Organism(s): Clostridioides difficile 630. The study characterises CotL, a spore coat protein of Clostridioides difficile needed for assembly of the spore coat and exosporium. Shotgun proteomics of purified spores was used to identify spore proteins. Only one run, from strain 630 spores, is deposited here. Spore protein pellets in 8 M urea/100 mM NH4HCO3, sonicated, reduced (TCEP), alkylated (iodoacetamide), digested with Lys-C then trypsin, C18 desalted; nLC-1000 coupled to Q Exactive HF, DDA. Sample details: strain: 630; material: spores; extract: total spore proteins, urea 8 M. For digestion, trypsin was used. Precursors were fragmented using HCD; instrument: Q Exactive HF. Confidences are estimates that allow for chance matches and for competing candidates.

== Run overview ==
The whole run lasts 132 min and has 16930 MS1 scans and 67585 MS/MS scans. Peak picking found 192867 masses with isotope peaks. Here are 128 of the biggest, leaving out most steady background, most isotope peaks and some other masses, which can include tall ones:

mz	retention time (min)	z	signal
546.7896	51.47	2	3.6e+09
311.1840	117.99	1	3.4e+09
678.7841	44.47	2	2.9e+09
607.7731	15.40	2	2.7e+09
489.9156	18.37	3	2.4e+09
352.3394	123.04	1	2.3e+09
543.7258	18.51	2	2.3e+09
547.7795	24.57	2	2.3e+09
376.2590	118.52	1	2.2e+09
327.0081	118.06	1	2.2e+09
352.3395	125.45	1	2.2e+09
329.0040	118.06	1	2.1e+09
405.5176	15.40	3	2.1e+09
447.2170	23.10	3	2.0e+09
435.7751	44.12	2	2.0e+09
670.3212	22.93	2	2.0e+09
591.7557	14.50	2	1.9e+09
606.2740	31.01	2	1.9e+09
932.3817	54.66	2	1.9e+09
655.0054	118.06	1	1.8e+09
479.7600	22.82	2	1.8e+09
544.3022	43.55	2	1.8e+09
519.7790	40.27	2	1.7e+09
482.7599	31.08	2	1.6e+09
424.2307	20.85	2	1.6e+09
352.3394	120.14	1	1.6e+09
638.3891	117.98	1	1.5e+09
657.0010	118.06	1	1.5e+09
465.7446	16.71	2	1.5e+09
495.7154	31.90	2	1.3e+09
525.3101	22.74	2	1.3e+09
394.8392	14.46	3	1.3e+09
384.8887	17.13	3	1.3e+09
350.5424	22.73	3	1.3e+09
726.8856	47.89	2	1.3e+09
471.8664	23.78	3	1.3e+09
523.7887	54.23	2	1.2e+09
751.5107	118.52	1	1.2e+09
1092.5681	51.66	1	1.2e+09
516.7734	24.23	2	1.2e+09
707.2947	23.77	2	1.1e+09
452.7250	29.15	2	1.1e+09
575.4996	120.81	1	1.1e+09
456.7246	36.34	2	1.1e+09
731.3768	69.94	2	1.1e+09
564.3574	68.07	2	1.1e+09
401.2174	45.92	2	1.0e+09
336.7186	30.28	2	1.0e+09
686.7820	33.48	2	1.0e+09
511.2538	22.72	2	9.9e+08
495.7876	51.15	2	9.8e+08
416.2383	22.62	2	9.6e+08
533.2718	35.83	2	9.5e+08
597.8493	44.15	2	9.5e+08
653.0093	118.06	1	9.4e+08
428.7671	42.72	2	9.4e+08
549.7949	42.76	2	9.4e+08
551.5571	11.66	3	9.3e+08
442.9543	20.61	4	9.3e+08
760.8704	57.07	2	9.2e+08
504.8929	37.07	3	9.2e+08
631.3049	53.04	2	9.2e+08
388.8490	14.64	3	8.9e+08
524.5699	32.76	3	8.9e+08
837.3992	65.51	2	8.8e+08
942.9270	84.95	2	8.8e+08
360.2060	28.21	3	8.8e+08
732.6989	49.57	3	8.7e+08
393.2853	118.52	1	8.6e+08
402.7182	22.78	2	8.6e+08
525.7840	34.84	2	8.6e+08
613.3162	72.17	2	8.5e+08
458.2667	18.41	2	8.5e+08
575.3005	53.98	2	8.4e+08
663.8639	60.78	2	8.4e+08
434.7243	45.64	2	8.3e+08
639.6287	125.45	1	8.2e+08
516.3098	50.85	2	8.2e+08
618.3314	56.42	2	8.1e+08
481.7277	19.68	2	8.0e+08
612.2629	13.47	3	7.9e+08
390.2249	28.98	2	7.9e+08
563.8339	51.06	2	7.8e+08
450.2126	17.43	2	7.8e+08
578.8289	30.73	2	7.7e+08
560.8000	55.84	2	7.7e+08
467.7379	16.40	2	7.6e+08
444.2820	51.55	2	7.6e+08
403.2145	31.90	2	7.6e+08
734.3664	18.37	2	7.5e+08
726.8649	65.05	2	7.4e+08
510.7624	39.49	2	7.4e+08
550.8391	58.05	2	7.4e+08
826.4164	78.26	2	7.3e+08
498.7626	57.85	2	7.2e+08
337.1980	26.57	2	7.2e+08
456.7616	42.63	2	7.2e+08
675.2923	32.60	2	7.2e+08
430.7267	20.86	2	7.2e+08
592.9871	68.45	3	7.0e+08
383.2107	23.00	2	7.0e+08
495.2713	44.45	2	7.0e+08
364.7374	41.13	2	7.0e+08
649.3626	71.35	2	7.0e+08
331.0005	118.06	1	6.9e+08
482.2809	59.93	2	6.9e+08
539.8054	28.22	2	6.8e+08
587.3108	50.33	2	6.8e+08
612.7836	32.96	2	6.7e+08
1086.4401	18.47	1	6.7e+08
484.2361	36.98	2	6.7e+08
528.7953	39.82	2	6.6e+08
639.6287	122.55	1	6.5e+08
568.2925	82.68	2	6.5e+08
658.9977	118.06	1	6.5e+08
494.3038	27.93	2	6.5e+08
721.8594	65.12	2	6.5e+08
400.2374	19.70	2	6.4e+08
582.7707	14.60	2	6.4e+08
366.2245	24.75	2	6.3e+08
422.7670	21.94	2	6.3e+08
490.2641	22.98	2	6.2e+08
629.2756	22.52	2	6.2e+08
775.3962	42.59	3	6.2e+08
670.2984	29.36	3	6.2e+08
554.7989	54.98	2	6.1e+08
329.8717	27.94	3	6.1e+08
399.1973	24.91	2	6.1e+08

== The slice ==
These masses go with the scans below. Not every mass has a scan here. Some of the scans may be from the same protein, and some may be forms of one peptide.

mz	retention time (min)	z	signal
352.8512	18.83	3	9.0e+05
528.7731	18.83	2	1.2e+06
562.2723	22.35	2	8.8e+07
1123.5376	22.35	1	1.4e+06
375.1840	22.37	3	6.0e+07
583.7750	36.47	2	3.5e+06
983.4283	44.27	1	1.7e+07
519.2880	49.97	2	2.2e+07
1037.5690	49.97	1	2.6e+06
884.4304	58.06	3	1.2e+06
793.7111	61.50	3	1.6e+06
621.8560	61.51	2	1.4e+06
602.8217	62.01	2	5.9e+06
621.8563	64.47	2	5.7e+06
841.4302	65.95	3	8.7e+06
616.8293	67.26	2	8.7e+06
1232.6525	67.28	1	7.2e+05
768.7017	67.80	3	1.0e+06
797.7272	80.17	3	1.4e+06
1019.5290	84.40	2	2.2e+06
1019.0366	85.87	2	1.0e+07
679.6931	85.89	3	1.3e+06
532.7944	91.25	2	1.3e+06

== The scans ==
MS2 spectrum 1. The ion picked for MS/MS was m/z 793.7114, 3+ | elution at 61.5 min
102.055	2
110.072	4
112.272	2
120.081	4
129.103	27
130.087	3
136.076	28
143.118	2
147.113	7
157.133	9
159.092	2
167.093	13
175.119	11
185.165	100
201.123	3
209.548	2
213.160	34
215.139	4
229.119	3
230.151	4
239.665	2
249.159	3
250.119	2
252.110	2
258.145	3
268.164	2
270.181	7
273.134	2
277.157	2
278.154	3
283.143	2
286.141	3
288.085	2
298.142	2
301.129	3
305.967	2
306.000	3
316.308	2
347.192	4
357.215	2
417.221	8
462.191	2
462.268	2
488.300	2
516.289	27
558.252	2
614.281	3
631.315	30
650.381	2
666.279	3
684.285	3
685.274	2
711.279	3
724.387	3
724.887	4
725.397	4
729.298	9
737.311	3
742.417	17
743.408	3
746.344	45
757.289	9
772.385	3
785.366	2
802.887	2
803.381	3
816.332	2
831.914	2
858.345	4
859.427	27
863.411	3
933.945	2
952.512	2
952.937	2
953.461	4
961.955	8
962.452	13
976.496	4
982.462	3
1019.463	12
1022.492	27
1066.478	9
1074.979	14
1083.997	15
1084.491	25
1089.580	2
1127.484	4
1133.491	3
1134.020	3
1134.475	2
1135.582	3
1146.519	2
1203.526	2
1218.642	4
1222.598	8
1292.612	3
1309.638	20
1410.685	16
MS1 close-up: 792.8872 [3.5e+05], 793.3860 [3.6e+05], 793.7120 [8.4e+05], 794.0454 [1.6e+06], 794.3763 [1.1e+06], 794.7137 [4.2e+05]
Interpreted peaks: 175.119 y1 +R; 417.221 y3 +NQ; 516.289 y4 +V; 631.315 y5 +D; 746.344 y6 +D; 859.427 y7 +I; 1022.492 y8 +Y; 1135.582 y9 +L; 1222.598 y10 +S; 1309.638 y11 +S; 1410.685 y12 +T; 802.887 y13^2 +H(+57.02); 961.955 y17^2; 1019.463 y18^2 +D; 1083.997 y19^2 +E; 213.160 b2 +LV; 1292.612 y11-17; 1074.979 y19-18^2; 185.165 a2; 201.123 internal-SL; 229.119 internal-VE; 249.159 internal-LY-28; 252.110 internal-GH(+57.02); 277.157 internal-LY; 102.055 immonium E; 110.072 immonium H; 120.081 immonium F; 136.076 immonium Y; 803.381 y13^2+i; 962.452 y17^2+i; 1084.491 y19^2+i
Ranked matches: {"LVEDGGFGH(+57.02)TSSLYIDDVNQR": 0.70}
Source protein: Aldehyde-alcohol dehydrogenase (adhE_1, A0AB74Q8D4), if the peptide is right

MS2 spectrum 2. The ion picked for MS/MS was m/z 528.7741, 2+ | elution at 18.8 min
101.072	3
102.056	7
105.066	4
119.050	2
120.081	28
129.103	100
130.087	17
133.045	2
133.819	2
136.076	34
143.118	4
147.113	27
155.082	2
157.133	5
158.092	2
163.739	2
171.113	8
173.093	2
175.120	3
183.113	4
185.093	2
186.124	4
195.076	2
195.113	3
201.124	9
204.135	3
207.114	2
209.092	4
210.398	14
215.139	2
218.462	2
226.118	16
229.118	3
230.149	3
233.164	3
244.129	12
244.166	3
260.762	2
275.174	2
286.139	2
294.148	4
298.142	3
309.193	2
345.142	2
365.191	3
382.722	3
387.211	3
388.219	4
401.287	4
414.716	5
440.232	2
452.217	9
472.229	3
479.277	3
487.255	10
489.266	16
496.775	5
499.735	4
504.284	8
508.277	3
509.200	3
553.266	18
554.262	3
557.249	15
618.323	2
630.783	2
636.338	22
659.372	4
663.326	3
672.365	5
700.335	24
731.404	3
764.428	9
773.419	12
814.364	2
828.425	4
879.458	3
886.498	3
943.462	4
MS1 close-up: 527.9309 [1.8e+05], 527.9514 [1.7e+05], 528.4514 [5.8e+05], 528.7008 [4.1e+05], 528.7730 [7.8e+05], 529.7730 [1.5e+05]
Interpreted peaks: 147.113 y1 +K; 294.148 y2 +M(+15.99); 365.191 y3 +A; 452.217 y4 +S; 553.266 y5 +T; 700.335 y6 +F; 828.425 y7 +K; 414.716 y7^2; 943.462 y8 +D; 472.229 y8^2; 229.118 b2 +LD; 504.284 b4 +KF; 129.103 y1-18; 130.087 y1-17; 230.149 y2-64; 388.219 y4-64; 489.266 y5-64; 636.338 y6-64; 764.428 y7-64; 382.722 y7-64^2; 879.458 y8-64; 440.232 y8-64^2; 487.255 b4-17; 244.129 b4-17^2; 201.124 a2; 496.775 prec-64^2; 120.081 immonium F
Ranked matches: {"LDKFTSAM(+15.99)K": 0.99}
Source protein: Aldehyde-alcohol dehydrogenase (adhE_1, A0AB74Q8D4)

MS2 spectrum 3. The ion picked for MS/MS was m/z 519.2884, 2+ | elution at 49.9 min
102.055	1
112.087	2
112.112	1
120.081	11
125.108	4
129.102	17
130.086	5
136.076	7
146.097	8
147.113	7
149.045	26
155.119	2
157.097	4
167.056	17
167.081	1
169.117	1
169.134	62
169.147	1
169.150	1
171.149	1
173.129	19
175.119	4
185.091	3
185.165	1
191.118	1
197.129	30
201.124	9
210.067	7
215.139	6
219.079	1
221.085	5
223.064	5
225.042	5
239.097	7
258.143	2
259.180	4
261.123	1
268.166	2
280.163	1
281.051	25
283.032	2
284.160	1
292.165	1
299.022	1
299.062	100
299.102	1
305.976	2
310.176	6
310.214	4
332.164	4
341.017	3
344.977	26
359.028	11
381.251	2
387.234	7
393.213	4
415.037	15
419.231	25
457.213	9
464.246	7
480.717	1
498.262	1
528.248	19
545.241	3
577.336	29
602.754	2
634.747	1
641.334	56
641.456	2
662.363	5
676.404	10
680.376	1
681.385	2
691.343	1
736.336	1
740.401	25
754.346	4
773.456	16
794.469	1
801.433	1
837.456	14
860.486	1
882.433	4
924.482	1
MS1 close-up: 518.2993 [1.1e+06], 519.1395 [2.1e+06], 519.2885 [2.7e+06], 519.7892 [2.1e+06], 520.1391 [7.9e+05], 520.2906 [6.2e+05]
Interpreted peaks: 147.113 y1 +K; 310.176 y2 +Y; 457.213 y3 +M(+15.99); 528.248 y4 +A; 641.334 y5 +L; 740.401 y6 +V; 837.456 y7 +P; 419.231 y7^2; 924.482 y8 +S; 201.124 b2 +LS; 129.102 y1-18; 130.086 y1-17; 292.165 y2-18; 393.213 y3-64; 577.336 y5-64; 676.404 y6-64; 773.456 y7-64; 387.234 y7-64^2; 860.486 y8-64; 280.163 b3-18; 173.129 a2; 284.160 internal-SPV; 310.214 internal-PVL; 332.164 internal-LAM(+15.99); 381.251 internal-PVLA; 136.076 immonium Y
Ranked matches: {"LSPVLAM(+15.99)YK": 0.99}
Source protein: Aldehyde-alcohol dehydrogenase (adhE_1, A0AB74Q8D4)

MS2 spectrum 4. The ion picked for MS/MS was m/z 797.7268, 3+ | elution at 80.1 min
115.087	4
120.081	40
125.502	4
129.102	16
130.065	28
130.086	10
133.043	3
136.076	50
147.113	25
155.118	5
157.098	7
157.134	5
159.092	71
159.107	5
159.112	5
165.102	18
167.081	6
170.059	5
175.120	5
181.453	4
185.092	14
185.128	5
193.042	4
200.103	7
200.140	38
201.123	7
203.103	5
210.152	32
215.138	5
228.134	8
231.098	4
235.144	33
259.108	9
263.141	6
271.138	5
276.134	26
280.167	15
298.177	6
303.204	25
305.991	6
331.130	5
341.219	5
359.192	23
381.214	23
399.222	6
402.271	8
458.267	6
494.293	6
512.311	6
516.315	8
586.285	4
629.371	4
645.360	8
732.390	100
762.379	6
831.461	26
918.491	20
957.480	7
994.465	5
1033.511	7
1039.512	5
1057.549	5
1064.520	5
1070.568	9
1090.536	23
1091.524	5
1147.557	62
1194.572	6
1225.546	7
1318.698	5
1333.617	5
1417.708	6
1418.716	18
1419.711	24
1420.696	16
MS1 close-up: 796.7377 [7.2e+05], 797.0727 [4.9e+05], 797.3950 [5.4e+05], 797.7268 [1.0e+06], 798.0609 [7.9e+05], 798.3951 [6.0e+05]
Interpreted peaks: 147.113 y1 +K; 303.204 y3 +GV; 402.271 y4 +V; 516.315 y5 +N; 645.360 y6 +E; 732.390 y7 +S; 831.461 y8 +V; 918.491 y9 +S; 1033.511 y10 +N(+0.98); 1090.536 y11 +G; 1147.557 y12 +G; 1333.617 y13 +W; 1420.696 y14 +S; 185.128 b2 +LA; 1057.549 b11; 129.102 y1-18; 130.086 y1-17; 1039.512 b11-18; 157.134 a2; 157.098 internal-VG; 167.081 internal-PS-18; 185.092 internal-PS; 201.123 internal-SL; 215.138 internal-LT; 280.167 internal-PSL-18; 298.177 internal-PSL; 399.222 internal-PSLT; 512.311 internal-PSLTL; 133.043 immonium C(cam); 159.092 immonium W
Ranked matches: {"LAPSLTLGC(+57.02)GSWGGN(+0.98)SVSENVGVK as its M+1 isotope": 0.90}
Source protein: Aldehyde-alcohol dehydrogenase (adhE_1, A0AB74Q8D4)

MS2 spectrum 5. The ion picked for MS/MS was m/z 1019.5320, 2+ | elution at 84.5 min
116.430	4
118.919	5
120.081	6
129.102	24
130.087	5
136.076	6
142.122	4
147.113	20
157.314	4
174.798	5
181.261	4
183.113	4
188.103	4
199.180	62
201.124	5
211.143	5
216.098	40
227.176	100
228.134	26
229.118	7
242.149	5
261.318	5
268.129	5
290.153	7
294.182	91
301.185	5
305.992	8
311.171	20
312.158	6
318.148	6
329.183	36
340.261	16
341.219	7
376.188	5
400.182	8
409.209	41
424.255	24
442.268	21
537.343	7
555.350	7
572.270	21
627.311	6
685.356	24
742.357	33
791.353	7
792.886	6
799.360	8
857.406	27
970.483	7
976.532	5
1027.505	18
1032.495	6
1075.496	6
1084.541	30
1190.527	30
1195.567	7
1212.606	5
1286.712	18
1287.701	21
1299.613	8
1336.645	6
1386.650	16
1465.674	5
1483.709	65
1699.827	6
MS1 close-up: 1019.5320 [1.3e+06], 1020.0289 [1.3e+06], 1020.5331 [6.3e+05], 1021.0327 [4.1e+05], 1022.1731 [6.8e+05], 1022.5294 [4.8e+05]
Interpreted peaks: 147.113 y1 +K; 294.182 y2 +F; 409.209 y3 +N(+0.98); 572.270 y4 +Y; 685.356 y5 +L; 857.406 y7 +GD; 970.483 y8 +I; 1027.505 y9 +G; 1084.541 y10 +G; 1212.606 y11 +Q; 1299.613 y12 +S; 1386.650 y13 +S; 1483.709 y14 +P; 742.357 y14^2; 792.886 y15^2 +T; 227.176 b2 +IL; 340.261 b3 +I; 555.350 b5 +NT; 129.102 y1-18; 130.087 y1-17; 1195.567 y11-17; 537.343 b5-18; 199.180 a2; 188.103 internal-NT-28; 201.124 internal-DL-28; 216.098 internal-NT; 228.134 internal-IN; 229.118 internal-DL; 311.171 internal-INT-18; 329.183 internal-INT; 341.219 internal-LIN; 400.182 internal-NTPS; 442.268 internal-LINT; 120.081 immonium F; 136.076 immonium Y
Ranked matches: {"ILINTPSSQGGIGDLYN(+0.98)FK": 0.99}
Source protein: Aldehyde-alcohol dehydrogenase (adhE_1, A0AB74Q8D4)

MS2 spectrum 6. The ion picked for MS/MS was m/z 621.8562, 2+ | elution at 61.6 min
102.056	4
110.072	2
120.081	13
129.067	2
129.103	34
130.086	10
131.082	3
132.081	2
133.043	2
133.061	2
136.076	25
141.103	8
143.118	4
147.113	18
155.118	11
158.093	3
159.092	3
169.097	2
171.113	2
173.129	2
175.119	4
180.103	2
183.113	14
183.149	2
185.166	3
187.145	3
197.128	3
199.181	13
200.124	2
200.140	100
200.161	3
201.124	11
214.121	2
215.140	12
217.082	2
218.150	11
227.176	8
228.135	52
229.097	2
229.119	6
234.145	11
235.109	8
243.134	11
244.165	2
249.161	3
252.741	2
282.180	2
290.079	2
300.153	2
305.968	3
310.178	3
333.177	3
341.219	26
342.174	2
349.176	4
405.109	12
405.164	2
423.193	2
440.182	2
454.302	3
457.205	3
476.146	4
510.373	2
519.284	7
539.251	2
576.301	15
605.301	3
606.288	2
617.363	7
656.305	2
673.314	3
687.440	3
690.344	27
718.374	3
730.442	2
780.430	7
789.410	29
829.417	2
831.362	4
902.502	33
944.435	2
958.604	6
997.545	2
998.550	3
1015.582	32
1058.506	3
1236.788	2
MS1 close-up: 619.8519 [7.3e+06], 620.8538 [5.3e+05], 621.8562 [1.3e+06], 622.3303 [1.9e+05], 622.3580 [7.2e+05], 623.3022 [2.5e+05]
Interpreted peaks: 147.113 y1 +K; 234.145 y2 +S; 349.176 y3 +N(+0.98); 519.284 y5 +GL; 576.301 y6 +G; 690.344 y7 +N; 789.410 y8 +V; 902.502 y9 +L; 1015.582 y10 +I; 228.135 b2 +NI; 341.219 b3 +I; 454.302 b4 +L; 129.103 y1-18; 130.086 y1-17; 673.314 y7-17; 998.550 y10-17; 200.140 a2; 143.118 internal-GL-28; 171.113 internal-GL; 199.181 internal-II-28; 201.124 internal-LN(+0.98)-28; 214.121 internal-VN; 227.176 internal-II; 229.119 internal-LN(+0.98)
Ranked matches: {"NIILVNGGLN(+0.98)SK": 0.99}
Source protein: Aldehyde-alcohol dehydrogenase (adhE_1, A0AB74Q8D4)

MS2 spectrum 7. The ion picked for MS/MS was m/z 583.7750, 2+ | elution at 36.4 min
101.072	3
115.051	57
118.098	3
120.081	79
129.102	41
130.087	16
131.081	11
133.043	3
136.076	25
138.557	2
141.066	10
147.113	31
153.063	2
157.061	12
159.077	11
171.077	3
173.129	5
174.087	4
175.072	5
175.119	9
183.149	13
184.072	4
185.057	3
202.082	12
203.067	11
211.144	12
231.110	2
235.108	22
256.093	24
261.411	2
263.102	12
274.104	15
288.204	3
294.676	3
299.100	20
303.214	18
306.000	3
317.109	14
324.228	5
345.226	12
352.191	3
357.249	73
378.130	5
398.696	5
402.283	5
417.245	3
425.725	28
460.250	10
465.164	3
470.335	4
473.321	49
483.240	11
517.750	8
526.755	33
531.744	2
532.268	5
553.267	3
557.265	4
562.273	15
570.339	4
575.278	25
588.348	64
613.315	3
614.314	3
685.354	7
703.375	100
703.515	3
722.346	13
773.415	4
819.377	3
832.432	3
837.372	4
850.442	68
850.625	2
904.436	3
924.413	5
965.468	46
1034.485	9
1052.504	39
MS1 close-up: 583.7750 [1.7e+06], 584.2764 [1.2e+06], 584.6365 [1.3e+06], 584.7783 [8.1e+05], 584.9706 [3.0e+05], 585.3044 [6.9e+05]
Interpreted peaks: 147.113 y1 +K; 303.214 y2 +R; 402.283 y3 +V; 473.321 y4 +A; 588.348 y5 +D; 294.676 y5^2; 703.375 y6 +D; 352.191 y6^2; 850.442 y7 +F; 425.725 y7^2; 965.468 y8 +D; 483.240 y8^2; 1052.504 y9 +S; 526.755 y9^2; 115.051 b1 +(+43.01)-A; 202.082 b2 +S; 317.109 b3 +D; 129.102 y1-18; 130.087 y1-17; 570.339 y5-18; 832.432 y7-18; 1034.485 y9-18; 517.750 y9-18^2; 184.072 b2-18; 299.100 b3-18; 174.087 a2; 175.072 internal-SD-28; 185.057 internal-SD-18; 203.067 internal-SD; 235.108 internal-DF-28; 263.102 internal-DF; 378.130 internal-DFD; 465.164 internal-SDFD; 120.081 immonium F
Ranked matches: {"(+43.01)-ASDFDDAVRK": 0.90}
Source protein: Aldehyde-alcohol dehydrogenase (adhE_1, A0AB74Q8D4)

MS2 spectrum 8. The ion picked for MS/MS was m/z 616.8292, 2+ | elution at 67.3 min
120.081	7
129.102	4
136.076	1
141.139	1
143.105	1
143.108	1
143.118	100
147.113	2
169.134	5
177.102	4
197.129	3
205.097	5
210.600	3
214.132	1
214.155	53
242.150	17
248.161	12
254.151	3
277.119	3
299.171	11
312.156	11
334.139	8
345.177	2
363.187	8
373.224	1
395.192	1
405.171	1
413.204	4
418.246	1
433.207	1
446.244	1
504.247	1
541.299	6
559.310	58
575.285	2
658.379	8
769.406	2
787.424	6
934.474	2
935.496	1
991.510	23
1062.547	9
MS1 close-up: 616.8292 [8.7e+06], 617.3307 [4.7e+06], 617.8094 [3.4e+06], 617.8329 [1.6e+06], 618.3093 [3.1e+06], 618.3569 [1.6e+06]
Interpreted peaks: 147.113 y1 +K; 248.161 y2 +T; 363.187 y3 +D; 559.310 y5 +PV; 658.379 y6 +V; 787.424 y7 +E; 991.510 y9 +GF; 1062.547 y10 +A; 242.150 b2 +(+57.02)-LA; 299.171 b3 +G; 446.244 b4 +F; 575.285 b5 +E; 129.102 y1-18; 345.177 y3-18; 541.299 y5-18; 769.406 y7-18; 143.118 a1; 214.155 a2; 418.246 a4; 169.134 internal-VP-28; 177.102 internal-GF-28; 197.129 internal-VP; 205.097 internal-GF; 277.119 internal-FE; 312.156 internal-PVD; 334.139 internal-GFE; 413.204 internal-PVDT; 433.207 internal-GFEV; 120.081 immonium F
Ranked matches: {"(+57.02)-LAGFEVPVDTK": 0.90}
Source protein: Aldehyde-alcohol dehydrogenase (adhE_1, A0AB74Q8D4)

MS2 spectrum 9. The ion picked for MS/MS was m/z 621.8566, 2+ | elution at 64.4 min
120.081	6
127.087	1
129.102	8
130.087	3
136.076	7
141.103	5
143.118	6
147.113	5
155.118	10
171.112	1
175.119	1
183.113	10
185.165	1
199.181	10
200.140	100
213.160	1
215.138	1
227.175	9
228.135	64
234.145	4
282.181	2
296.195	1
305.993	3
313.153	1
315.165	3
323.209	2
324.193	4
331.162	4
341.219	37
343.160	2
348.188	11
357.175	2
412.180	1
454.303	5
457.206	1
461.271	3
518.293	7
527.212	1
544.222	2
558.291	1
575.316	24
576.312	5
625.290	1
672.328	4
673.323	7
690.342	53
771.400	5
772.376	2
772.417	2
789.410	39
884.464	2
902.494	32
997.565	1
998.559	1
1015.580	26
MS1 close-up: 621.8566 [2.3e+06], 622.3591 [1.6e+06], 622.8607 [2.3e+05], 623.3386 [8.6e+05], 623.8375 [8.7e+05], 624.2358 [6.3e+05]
The same precursor as scan 6, but 3 min later. A modification may sit on another residue here, which would move the fragments between the two sites. Recurring here: that scan's b3, b4, y1, y2, y7, y8, y9 and y10.
Interpreted peaks: 147.113 y1 +K; 234.145 y2 +S; 348.188 y3 +N; 461.271 y4 +L; 518.293 y5 +G; 575.316 y6 +G; 690.342 y7 +N(+0.98); 789.410 y8 +V; 902.494 y9 +L; 1015.580 y10 +I; 228.135 b2 +NI; 341.219 b3 +I; 454.303 b4 +L; 129.102 y1-18; 130.087 y1-17; 331.162 y3-17; 558.291 y6-17; 672.328 y7-18; 673.323 y7-17; 771.400 y8-18; 997.565 y10-18; 998.559 y10-17; 323.209 b3-18; 324.193 b3-17; 200.140 a2; 143.118 internal-GL-28; 171.112 internal-GL; 185.165 internal-LV-28; 199.181 internal-II-28; 213.160 internal-LV; 227.175 internal-II; 315.165 internal-LNS; 343.160 internal-N(+0.98)GGL
Ranked matches: {"NIILVN(+0.98)GGLNSK": 0.99}
Source protein: Aldehyde-alcohol dehydrogenase (adhE_1, A0AB74Q8D4)

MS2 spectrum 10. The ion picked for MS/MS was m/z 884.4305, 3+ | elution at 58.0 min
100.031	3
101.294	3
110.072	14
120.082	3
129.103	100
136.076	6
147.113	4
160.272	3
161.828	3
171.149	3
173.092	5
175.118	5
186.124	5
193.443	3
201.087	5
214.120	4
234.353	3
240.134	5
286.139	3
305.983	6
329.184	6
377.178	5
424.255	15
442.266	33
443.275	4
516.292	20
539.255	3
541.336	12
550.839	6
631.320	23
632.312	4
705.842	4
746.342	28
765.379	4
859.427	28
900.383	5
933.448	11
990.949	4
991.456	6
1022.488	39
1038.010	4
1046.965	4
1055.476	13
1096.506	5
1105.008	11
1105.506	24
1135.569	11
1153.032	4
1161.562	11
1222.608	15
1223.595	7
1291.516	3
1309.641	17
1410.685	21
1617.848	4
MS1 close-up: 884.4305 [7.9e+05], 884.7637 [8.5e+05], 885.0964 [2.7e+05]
Interpreted peaks: 175.118 y1 +R; 516.292 y4 +VNQ; 631.320 y5 +D; 746.342 y6 +D; 859.427 y7 +I; 1022.488 y8 +Y; 1135.569 y9 +L; 1222.608 y10 +S; 1309.641 y11 +S; 1410.685 y12 +T; 705.842 y12^2; 933.448 y17^2; 990.949 y18^2 +D; 1055.476 y19^2 +E; 1105.008 y20^2 +V; 1161.562 y21^2 +L; 201.087 b2 +AE; 329.184 b3 +K; 442.266 b4 +L; 541.336 b5 +V; 765.379 y13-18^2; 1046.965 y19-17^2; 1096.506 y20-17^2; 1153.032 y21-17^2; 424.255 b4-18; 173.092 a2; 186.124 internal-VN-28; 214.120 internal-VN; 110.072 immonium H; 120.082 immonium F; 136.076 immonium Y; 991.456 y18^2+i; 1105.506 y20^2+i
Ranked matches: {"AEKLVEDGGFGHTSSLYIDDVNQR as its M+1 isotope": 0.99}
Source protein: Aldehyde-alcohol dehydrogenase (adhE_1, A0AB74Q8D4)

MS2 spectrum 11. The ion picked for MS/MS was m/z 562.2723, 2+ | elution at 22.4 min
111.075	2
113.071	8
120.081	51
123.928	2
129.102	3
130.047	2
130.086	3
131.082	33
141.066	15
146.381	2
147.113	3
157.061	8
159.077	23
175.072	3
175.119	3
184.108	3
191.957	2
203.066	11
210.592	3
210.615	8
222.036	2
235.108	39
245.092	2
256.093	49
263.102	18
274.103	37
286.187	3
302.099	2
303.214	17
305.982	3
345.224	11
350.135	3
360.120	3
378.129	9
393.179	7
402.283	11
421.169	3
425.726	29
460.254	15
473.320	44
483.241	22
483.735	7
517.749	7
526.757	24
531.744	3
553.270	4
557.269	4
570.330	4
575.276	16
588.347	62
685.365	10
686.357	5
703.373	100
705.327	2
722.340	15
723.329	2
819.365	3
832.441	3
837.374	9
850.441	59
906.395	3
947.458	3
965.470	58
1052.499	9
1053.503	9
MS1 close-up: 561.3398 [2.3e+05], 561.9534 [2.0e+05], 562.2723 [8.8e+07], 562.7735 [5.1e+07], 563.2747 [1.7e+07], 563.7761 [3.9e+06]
Against scan 7, this peptide measures about 43.01 Da lighter. Shared peaks include scan 7's y5, y6, y7, y7^2, y8, y8^2, y9 and y9^2. Shifted by that mass: that scan's b2 to 159.077, b3 to 274.103.
Interpreted peaks: 147.113 y1 +K; 303.214 y2 +R; 402.283 y3 +V; 473.320 y4 +A; 588.347 y5 +D; 703.373 y6 +D; 850.441 y7 +F; 425.726 y7^2; 965.470 y8 +D; 483.241 y8^2; 1052.499 y9 +S; 526.757 y9^2; 159.077 b2 +AS; 274.103 b3 +D; 421.169 b4 +F; 129.102 y1-18; 130.086 y1-17; 286.187 y2-17; 685.365 y6-18; 947.458 y8-18; 517.749 y9-18^2; 141.066 b2-18; 256.093 b3-18; 131.082 a2; 393.179 a4; 553.270 prec-18^2; 175.072 internal-SD-28; 203.066 internal-SD; 235.108 internal-DF-28; 263.102 internal-DF; 302.099 internal-DDA; 350.135 internal-SDF; 378.129 internal-DFD; 120.081 immonium F; 1053.503 y9+i
Ranked matches: {"ASDFDDAVRK": 0.99}
Source protein: Aldehyde-alcohol dehydrogenase (adhE_1, A0AB74Q8D4)

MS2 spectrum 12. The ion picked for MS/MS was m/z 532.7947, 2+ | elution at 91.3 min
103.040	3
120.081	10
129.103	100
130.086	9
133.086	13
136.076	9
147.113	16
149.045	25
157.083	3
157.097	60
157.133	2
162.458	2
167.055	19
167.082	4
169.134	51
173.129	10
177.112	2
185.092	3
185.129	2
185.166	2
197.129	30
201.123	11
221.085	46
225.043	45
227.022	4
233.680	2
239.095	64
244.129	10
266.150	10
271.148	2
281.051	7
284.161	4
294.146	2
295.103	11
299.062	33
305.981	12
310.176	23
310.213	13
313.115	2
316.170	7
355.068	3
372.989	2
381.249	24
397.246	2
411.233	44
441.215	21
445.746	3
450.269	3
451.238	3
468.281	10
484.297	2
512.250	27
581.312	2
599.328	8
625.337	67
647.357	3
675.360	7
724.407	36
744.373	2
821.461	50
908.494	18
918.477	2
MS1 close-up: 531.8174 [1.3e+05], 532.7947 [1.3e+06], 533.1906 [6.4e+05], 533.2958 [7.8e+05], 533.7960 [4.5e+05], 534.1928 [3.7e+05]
Interpreted peaks: 147.113 y1 +K; 310.176 y2 +Y; 441.215 y3 +M; 512.250 y4 +A; 625.337 y5 +L; 724.407 y6 +V; 821.461 y7 +P; 411.233 y7^2; 908.494 y8 +S; 157.097 b1 +(+43.01)-L; 244.129 b2 +S; 918.477 b8; 130.086 y1-17; 445.746 y8-18^2; 129.103 a1; 157.133 internal-LA-28; 167.082 internal-SP-18; 169.134 internal-PV-28; 185.092 internal-SP; 185.129 internal-LA; 197.129 internal-PV; 266.150 internal-SPV-18; 284.161 internal-SPV; 310.213 internal-PVL; 316.170 internal-LAM; 381.249 internal-PVLA; 397.246 internal-SPVL; 136.076 immonium Y
Ranked matches: {"(+43.01)-LSPVLAMYK": 0.85}
Source protein: Aldehyde-alcohol dehydrogenase (adhE_1, A0AB74Q8D4)

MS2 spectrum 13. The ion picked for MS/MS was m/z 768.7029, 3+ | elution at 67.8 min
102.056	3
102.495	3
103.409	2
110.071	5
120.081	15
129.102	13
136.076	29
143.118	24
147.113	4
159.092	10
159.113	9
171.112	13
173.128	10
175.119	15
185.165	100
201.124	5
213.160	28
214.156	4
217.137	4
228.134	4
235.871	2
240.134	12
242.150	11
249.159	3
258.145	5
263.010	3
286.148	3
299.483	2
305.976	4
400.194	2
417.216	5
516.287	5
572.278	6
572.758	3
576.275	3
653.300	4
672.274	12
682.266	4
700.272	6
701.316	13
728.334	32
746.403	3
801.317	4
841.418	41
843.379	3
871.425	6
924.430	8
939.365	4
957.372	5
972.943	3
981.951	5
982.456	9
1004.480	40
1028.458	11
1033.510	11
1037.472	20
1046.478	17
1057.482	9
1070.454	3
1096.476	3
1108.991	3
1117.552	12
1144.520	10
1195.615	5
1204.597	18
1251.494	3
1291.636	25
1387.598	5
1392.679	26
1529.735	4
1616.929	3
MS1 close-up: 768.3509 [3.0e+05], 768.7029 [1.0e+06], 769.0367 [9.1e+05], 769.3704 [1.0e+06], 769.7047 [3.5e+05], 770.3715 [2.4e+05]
Interpreted peaks: 175.119 y1 +R; 417.216 y3 +NQ; 516.287 y4 +V; 728.334 y6 +DD(-18.01); 841.418 y7 +I; 1004.480 y8 +Y; 1117.552 y9 +L; 1204.597 y10 +S; 1291.636 y11 +S; 1392.679 y12 +T; 1529.735 y13 +H; 924.430 y17^2; 981.951 y18^2 +D; 1046.478 y19^2 +E; 213.160 b2 +LV; 286.148 y2-17; 400.194 y3-17; 972.943 y18-18^2; 1037.472 y19-18^2; 185.165 a2; 173.128 internal-SL-28; 201.124 internal-SL; 102.056 immonium E; 110.071 immonium H; 120.081 immonium F; 136.076 immonium Y; 982.456 y18^2+i
Ranked matches: {"LVEDGGFGHTSSLYIDD(-18.01)VNQR": 0.45, "LVEDGGFGHTSSLYID(-18.01)DVNQR": 0.45}
Source protein: Aldehyde-alcohol dehydrogenase (adhE_1, A0AB74Q8D4)

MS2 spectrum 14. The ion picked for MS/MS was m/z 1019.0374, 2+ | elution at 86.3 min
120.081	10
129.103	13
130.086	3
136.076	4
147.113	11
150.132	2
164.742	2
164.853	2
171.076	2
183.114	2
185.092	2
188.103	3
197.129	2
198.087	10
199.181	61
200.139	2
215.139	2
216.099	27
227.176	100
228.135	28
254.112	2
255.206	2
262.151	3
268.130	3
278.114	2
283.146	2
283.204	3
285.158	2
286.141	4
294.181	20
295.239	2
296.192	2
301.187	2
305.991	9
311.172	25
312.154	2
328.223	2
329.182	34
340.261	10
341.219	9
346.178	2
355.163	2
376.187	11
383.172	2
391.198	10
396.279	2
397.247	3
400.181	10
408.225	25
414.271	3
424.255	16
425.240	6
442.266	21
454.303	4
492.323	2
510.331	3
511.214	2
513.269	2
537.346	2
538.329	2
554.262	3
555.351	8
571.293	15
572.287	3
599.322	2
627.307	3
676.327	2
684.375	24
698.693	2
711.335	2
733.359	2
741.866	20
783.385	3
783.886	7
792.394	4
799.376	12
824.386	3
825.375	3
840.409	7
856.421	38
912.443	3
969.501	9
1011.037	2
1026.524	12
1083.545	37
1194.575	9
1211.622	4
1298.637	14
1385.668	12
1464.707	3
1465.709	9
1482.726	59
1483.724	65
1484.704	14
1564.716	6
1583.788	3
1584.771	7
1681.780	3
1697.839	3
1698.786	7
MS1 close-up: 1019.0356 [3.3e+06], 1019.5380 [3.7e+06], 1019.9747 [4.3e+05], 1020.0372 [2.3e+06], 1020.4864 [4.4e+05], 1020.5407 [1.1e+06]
Against scan 5, this peptide measures about 0.99 Da lighter. The peaks in common include that scan's b2, b3, b5, y1 and y2. Moved by the same mass: that scan's y3 to 408.225, y4 to 571.293, y5 to 684.375, y7 to 856.421, y8 to 969.501.
Interpreted peaks: 147.113 y1 +K; 294.181 y2 +F; 408.225 y3 +N; 571.293 y4 +Y; 684.375 y5 +L; 856.421 y7 +GD; 969.501 y8 +I; 1026.524 y9 +G; 1083.545 y10 +G; 1211.622 y11 +Q; 1298.637 y12 +S; 1385.668 y13 +S; 1482.726 y14 +P; 741.866 y14^2; 1583.788 y15 +T; 792.394 y15^2; 1697.839 y16 +N; 227.176 b2 +IL; 340.261 b3 +I; 454.303 b4 +N; 555.351 b5 +T; 129.103 y1-18; 130.086 y1-17; 391.198 y3-17; 554.262 y4-17; 1194.575 y11-17; 1464.707 y14-18; 1465.709 y14-17; 733.359 y14-17^2; 783.385 y15-18^2; 783.886 y15-17^2; 840.409 y16-18^2; 537.346 b5-18; 538.329 b5-17; 199.181 a2; 185.092 internal-PS; 188.103 internal-NT-28; 198.087 internal-NT-18; 200.139 internal-IN-28; 216.099 internal-NT; 228.135 internal-IN; 268.130 internal-TPS-18; 278.114 internal-YN; 285.158 internal-GGIG; 286.141 internal-TPS; 311.172 internal-INT-18; 329.182 internal-INT; 341.219 internal-LIN; 400.181 internal-NTPS; 442.266 internal-LINT; 120.081 immonium F; 136.076 immonium Y; 1483.724 y14+i
Ranked matches: {"ILINTPSSQGGIGDLYNFK": 0.99}
Source protein: Aldehyde-alcohol dehydrogenase (adhE_1, A0AB74Q8D4)

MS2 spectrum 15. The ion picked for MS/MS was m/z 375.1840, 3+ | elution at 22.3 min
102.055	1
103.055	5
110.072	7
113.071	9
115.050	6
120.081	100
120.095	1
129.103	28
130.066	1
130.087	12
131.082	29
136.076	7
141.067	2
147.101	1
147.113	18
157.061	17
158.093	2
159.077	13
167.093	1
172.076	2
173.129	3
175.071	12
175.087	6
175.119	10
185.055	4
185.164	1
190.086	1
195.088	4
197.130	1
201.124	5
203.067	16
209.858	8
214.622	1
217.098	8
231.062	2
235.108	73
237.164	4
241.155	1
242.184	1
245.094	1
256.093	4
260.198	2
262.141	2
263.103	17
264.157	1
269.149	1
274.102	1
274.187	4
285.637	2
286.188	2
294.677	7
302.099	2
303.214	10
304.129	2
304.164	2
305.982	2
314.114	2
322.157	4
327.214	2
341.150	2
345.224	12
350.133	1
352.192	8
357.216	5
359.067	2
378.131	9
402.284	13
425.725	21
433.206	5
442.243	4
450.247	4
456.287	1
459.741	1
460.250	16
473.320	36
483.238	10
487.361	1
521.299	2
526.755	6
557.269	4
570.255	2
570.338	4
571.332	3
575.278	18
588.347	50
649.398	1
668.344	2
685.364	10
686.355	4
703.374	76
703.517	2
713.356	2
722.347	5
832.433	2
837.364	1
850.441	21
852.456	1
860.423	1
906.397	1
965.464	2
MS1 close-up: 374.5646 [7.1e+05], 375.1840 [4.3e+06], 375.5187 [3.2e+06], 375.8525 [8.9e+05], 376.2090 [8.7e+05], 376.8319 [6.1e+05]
The same neutral mass as scan 11, in a different charge state and at about the same time. The peaks in common include that scan's y4, y5, y6, y7, y7^2, y8, y8^2 and y9^2.
Interpreted peaks: 147.113 y1 +K; 303.214 y2 +R; 402.284 y3 +V; 473.320 y4 +A; 237.164 y4^2; 588.347 y5 +D; 294.677 y5^2; 703.374 y6 +D; 352.192 y6^2; 850.441 y7 +F; 425.725 y7^2; 965.464 y8 +D; 483.238 y8^2; 526.755 y9^2 +S; 159.077 b2 +AS; 274.102 b3 +D; 129.103 y1-18; 130.087 y1-17; 286.188 y2-17; 570.338 y5-18; 685.364 y6-18; 832.433 y7-18; 141.067 b2-18; 256.093 b3-18; 131.082 a2; 175.071 internal-SD-28; 185.055 internal-SD-18; 203.067 internal-SD; 231.062 internal-DD; 235.108 internal-DF-28; 263.103 internal-DF; 302.099 internal-DDA; 327.214 internal-AVR; 350.133 internal-SDF; 378.131 internal-DFD; 442.243 internal-DAVR; 120.081 immonium F
Ranked matches: {"ASDFDDAVRK": 0.99}
Source protein: Aldehyde-alcohol dehydrogenase (adhE_1, A0AB74Q8D4)

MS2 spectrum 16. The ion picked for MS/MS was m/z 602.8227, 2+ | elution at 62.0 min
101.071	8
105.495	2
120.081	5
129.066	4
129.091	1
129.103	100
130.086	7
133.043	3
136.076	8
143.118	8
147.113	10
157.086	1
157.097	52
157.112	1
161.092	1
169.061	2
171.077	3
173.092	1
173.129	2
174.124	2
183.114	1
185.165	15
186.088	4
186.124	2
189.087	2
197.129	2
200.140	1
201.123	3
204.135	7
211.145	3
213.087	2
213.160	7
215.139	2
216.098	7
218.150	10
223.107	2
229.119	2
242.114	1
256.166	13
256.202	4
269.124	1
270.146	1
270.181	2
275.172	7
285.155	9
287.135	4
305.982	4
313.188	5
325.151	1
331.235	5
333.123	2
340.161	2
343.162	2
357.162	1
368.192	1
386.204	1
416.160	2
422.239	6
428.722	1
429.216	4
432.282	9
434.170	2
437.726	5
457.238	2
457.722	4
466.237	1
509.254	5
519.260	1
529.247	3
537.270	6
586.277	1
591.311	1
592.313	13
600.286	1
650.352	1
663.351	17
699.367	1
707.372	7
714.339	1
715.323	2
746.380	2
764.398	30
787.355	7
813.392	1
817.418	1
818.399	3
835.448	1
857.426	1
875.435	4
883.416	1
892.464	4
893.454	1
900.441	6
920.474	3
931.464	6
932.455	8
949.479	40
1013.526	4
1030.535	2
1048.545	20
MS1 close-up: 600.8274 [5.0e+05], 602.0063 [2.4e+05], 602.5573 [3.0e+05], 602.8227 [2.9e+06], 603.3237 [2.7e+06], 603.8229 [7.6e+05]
Interpreted peaks: 147.113 y1 +K; 218.150 y2 +A; 331.235 y3 +I; 432.282 y4 +T; 592.313 y5 +C(+57.02); 663.351 y6 +A; 764.398 y7 +T; 892.464 y8 +Q; 949.479 y9 +G; 1048.545 y10 +V; 157.097 b1 +(+43.01)-I; 256.166 b2 +V; 313.188 b3 +G; 130.086 y1-17; 200.140 y2-18; 201.123 y2-17; 875.435 y8-17; 437.726 y8-18^2; 931.464 y9-18; 932.455 y9-17; 466.237 y9-18^2; 1030.535 y10-18; 129.103 a1; 173.092 internal-TA; 186.088 internal-GQ; 197.129 internal-TI-18; 215.139 internal-TI; 269.124 internal-GQT-18; 285.155 internal-VGQ; 287.135 internal-GQT; 333.123 internal-TAC(+57.02); 386.204 internal-VGQT; 434.170 internal-TAC(+57.02)T; 101.071 immonium Q; 133.043 immonium C(cam)
Ranked matches: {"(+43.01)-IVGQTAC(+57.02)TIAK": 0.80}
Source protein: Aldehyde-alcohol dehydrogenase (adhE_1, A0AB74Q8D4), if the peptide is right

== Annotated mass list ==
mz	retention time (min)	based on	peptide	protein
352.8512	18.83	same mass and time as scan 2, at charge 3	LDKFTSAM(+15.99)K	Aldehyde-alcohol dehydrogenase (A0AB74Q8D4)
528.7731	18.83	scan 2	LDKFTSAM(+15.99)K	Aldehyde-alcohol dehydrogenase (A0AB74Q8D4)
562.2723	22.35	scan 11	ASDFDDAVRK	Aldehyde-alcohol dehydrogenase (A0AB74Q8D4)
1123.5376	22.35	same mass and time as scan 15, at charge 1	ASDFDDAVRK	Aldehyde-alcohol dehydrogenase (A0AB74Q8D4)
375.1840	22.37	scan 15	ASDFDDAVRK	Aldehyde-alcohol dehydrogenase (A0AB74Q8D4)
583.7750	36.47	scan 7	(+43.01)-ASDFDDAVRK	Aldehyde-alcohol dehydrogenase (A0AB74Q8D4)
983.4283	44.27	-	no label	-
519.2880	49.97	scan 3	LSPVLAM(+15.99)YK	Aldehyde-alcohol dehydrogenase (A0AB74Q8D4)
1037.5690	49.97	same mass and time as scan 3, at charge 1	LSPVLAM(+15.99)YK	Aldehyde-alcohol dehydrogenase (A0AB74Q8D4)
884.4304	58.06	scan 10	AEKLVEDGGFGHTSSLYIDDVNQR as its M+1 isotope	Aldehyde-alcohol dehydrogenase (A0AB74Q8D4)
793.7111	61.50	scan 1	LVEDGGFGH(+57.02)TSSLYIDDVNQR (uncertain)	Aldehyde-alcohol dehydrogenase (A0AB74Q8D4), if the peptide is right
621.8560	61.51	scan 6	NIILVNGGLN(+0.98)SK	Aldehyde-alcohol dehydrogenase (A0AB74Q8D4)
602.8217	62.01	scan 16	(+43.01)-IVGQTAC(+57.02)TIAK (uncertain)	Aldehyde-alcohol dehydrogenase (A0AB74Q8D4), if the peptide is right
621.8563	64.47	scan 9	NIILVN(+0.98)GGLNSK	Aldehyde-alcohol dehydrogenase (A0AB74Q8D4)
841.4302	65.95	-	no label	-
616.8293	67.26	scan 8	(+57.02)-LAGFEVPVDTK	Aldehyde-alcohol dehydrogenase (A0AB74Q8D4)
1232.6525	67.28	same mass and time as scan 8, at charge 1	(+57.02)-LAGFEVPVDTK	Aldehyde-alcohol dehydrogenase (A0AB74Q8D4)
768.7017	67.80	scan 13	LVEDGGFGHTSSLYIDD(-18.01)VNQR (site uncertain)	Aldehyde-alcohol dehydrogenase (A0AB74Q8D4)
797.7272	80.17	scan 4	LAPSLTLGC(+57.02)GSWGGN(+0.98)SVSENVGVK as its M+1 isotope	Aldehyde-alcohol dehydrogenase (A0AB74Q8D4)
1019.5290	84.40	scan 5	ILINTPSSQGGIGDLYN(+0.98)FK	Aldehyde-alcohol dehydrogenase (A0AB74Q8D4)
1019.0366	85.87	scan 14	ILINTPSSQGGIGDLYNFK	Aldehyde-alcohol dehydrogenase (A0AB74Q8D4)
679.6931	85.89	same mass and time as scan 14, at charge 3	ILINTPSSQGGIGDLYNFK	Aldehyde-alcohol dehydrogenase (A0AB74Q8D4)
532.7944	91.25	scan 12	(+43.01)-LSPVLAMYK	Aldehyde-alcohol dehydrogenase (A0AB74Q8D4)

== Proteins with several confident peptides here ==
- Scans 2, 3, 4, 5, 6, 7, 8, 9, 10, 11, 12, 13, 14 and 15: 9 peptides of Aldehyde-alcohol dehydrogenase (adhE_1, A0AB74Q8D4). These scans cover residues 304-315, 327-337, 357-399, 402-410 and 414-456 of its 884 residues. Scans 1 and 16 may belong here too.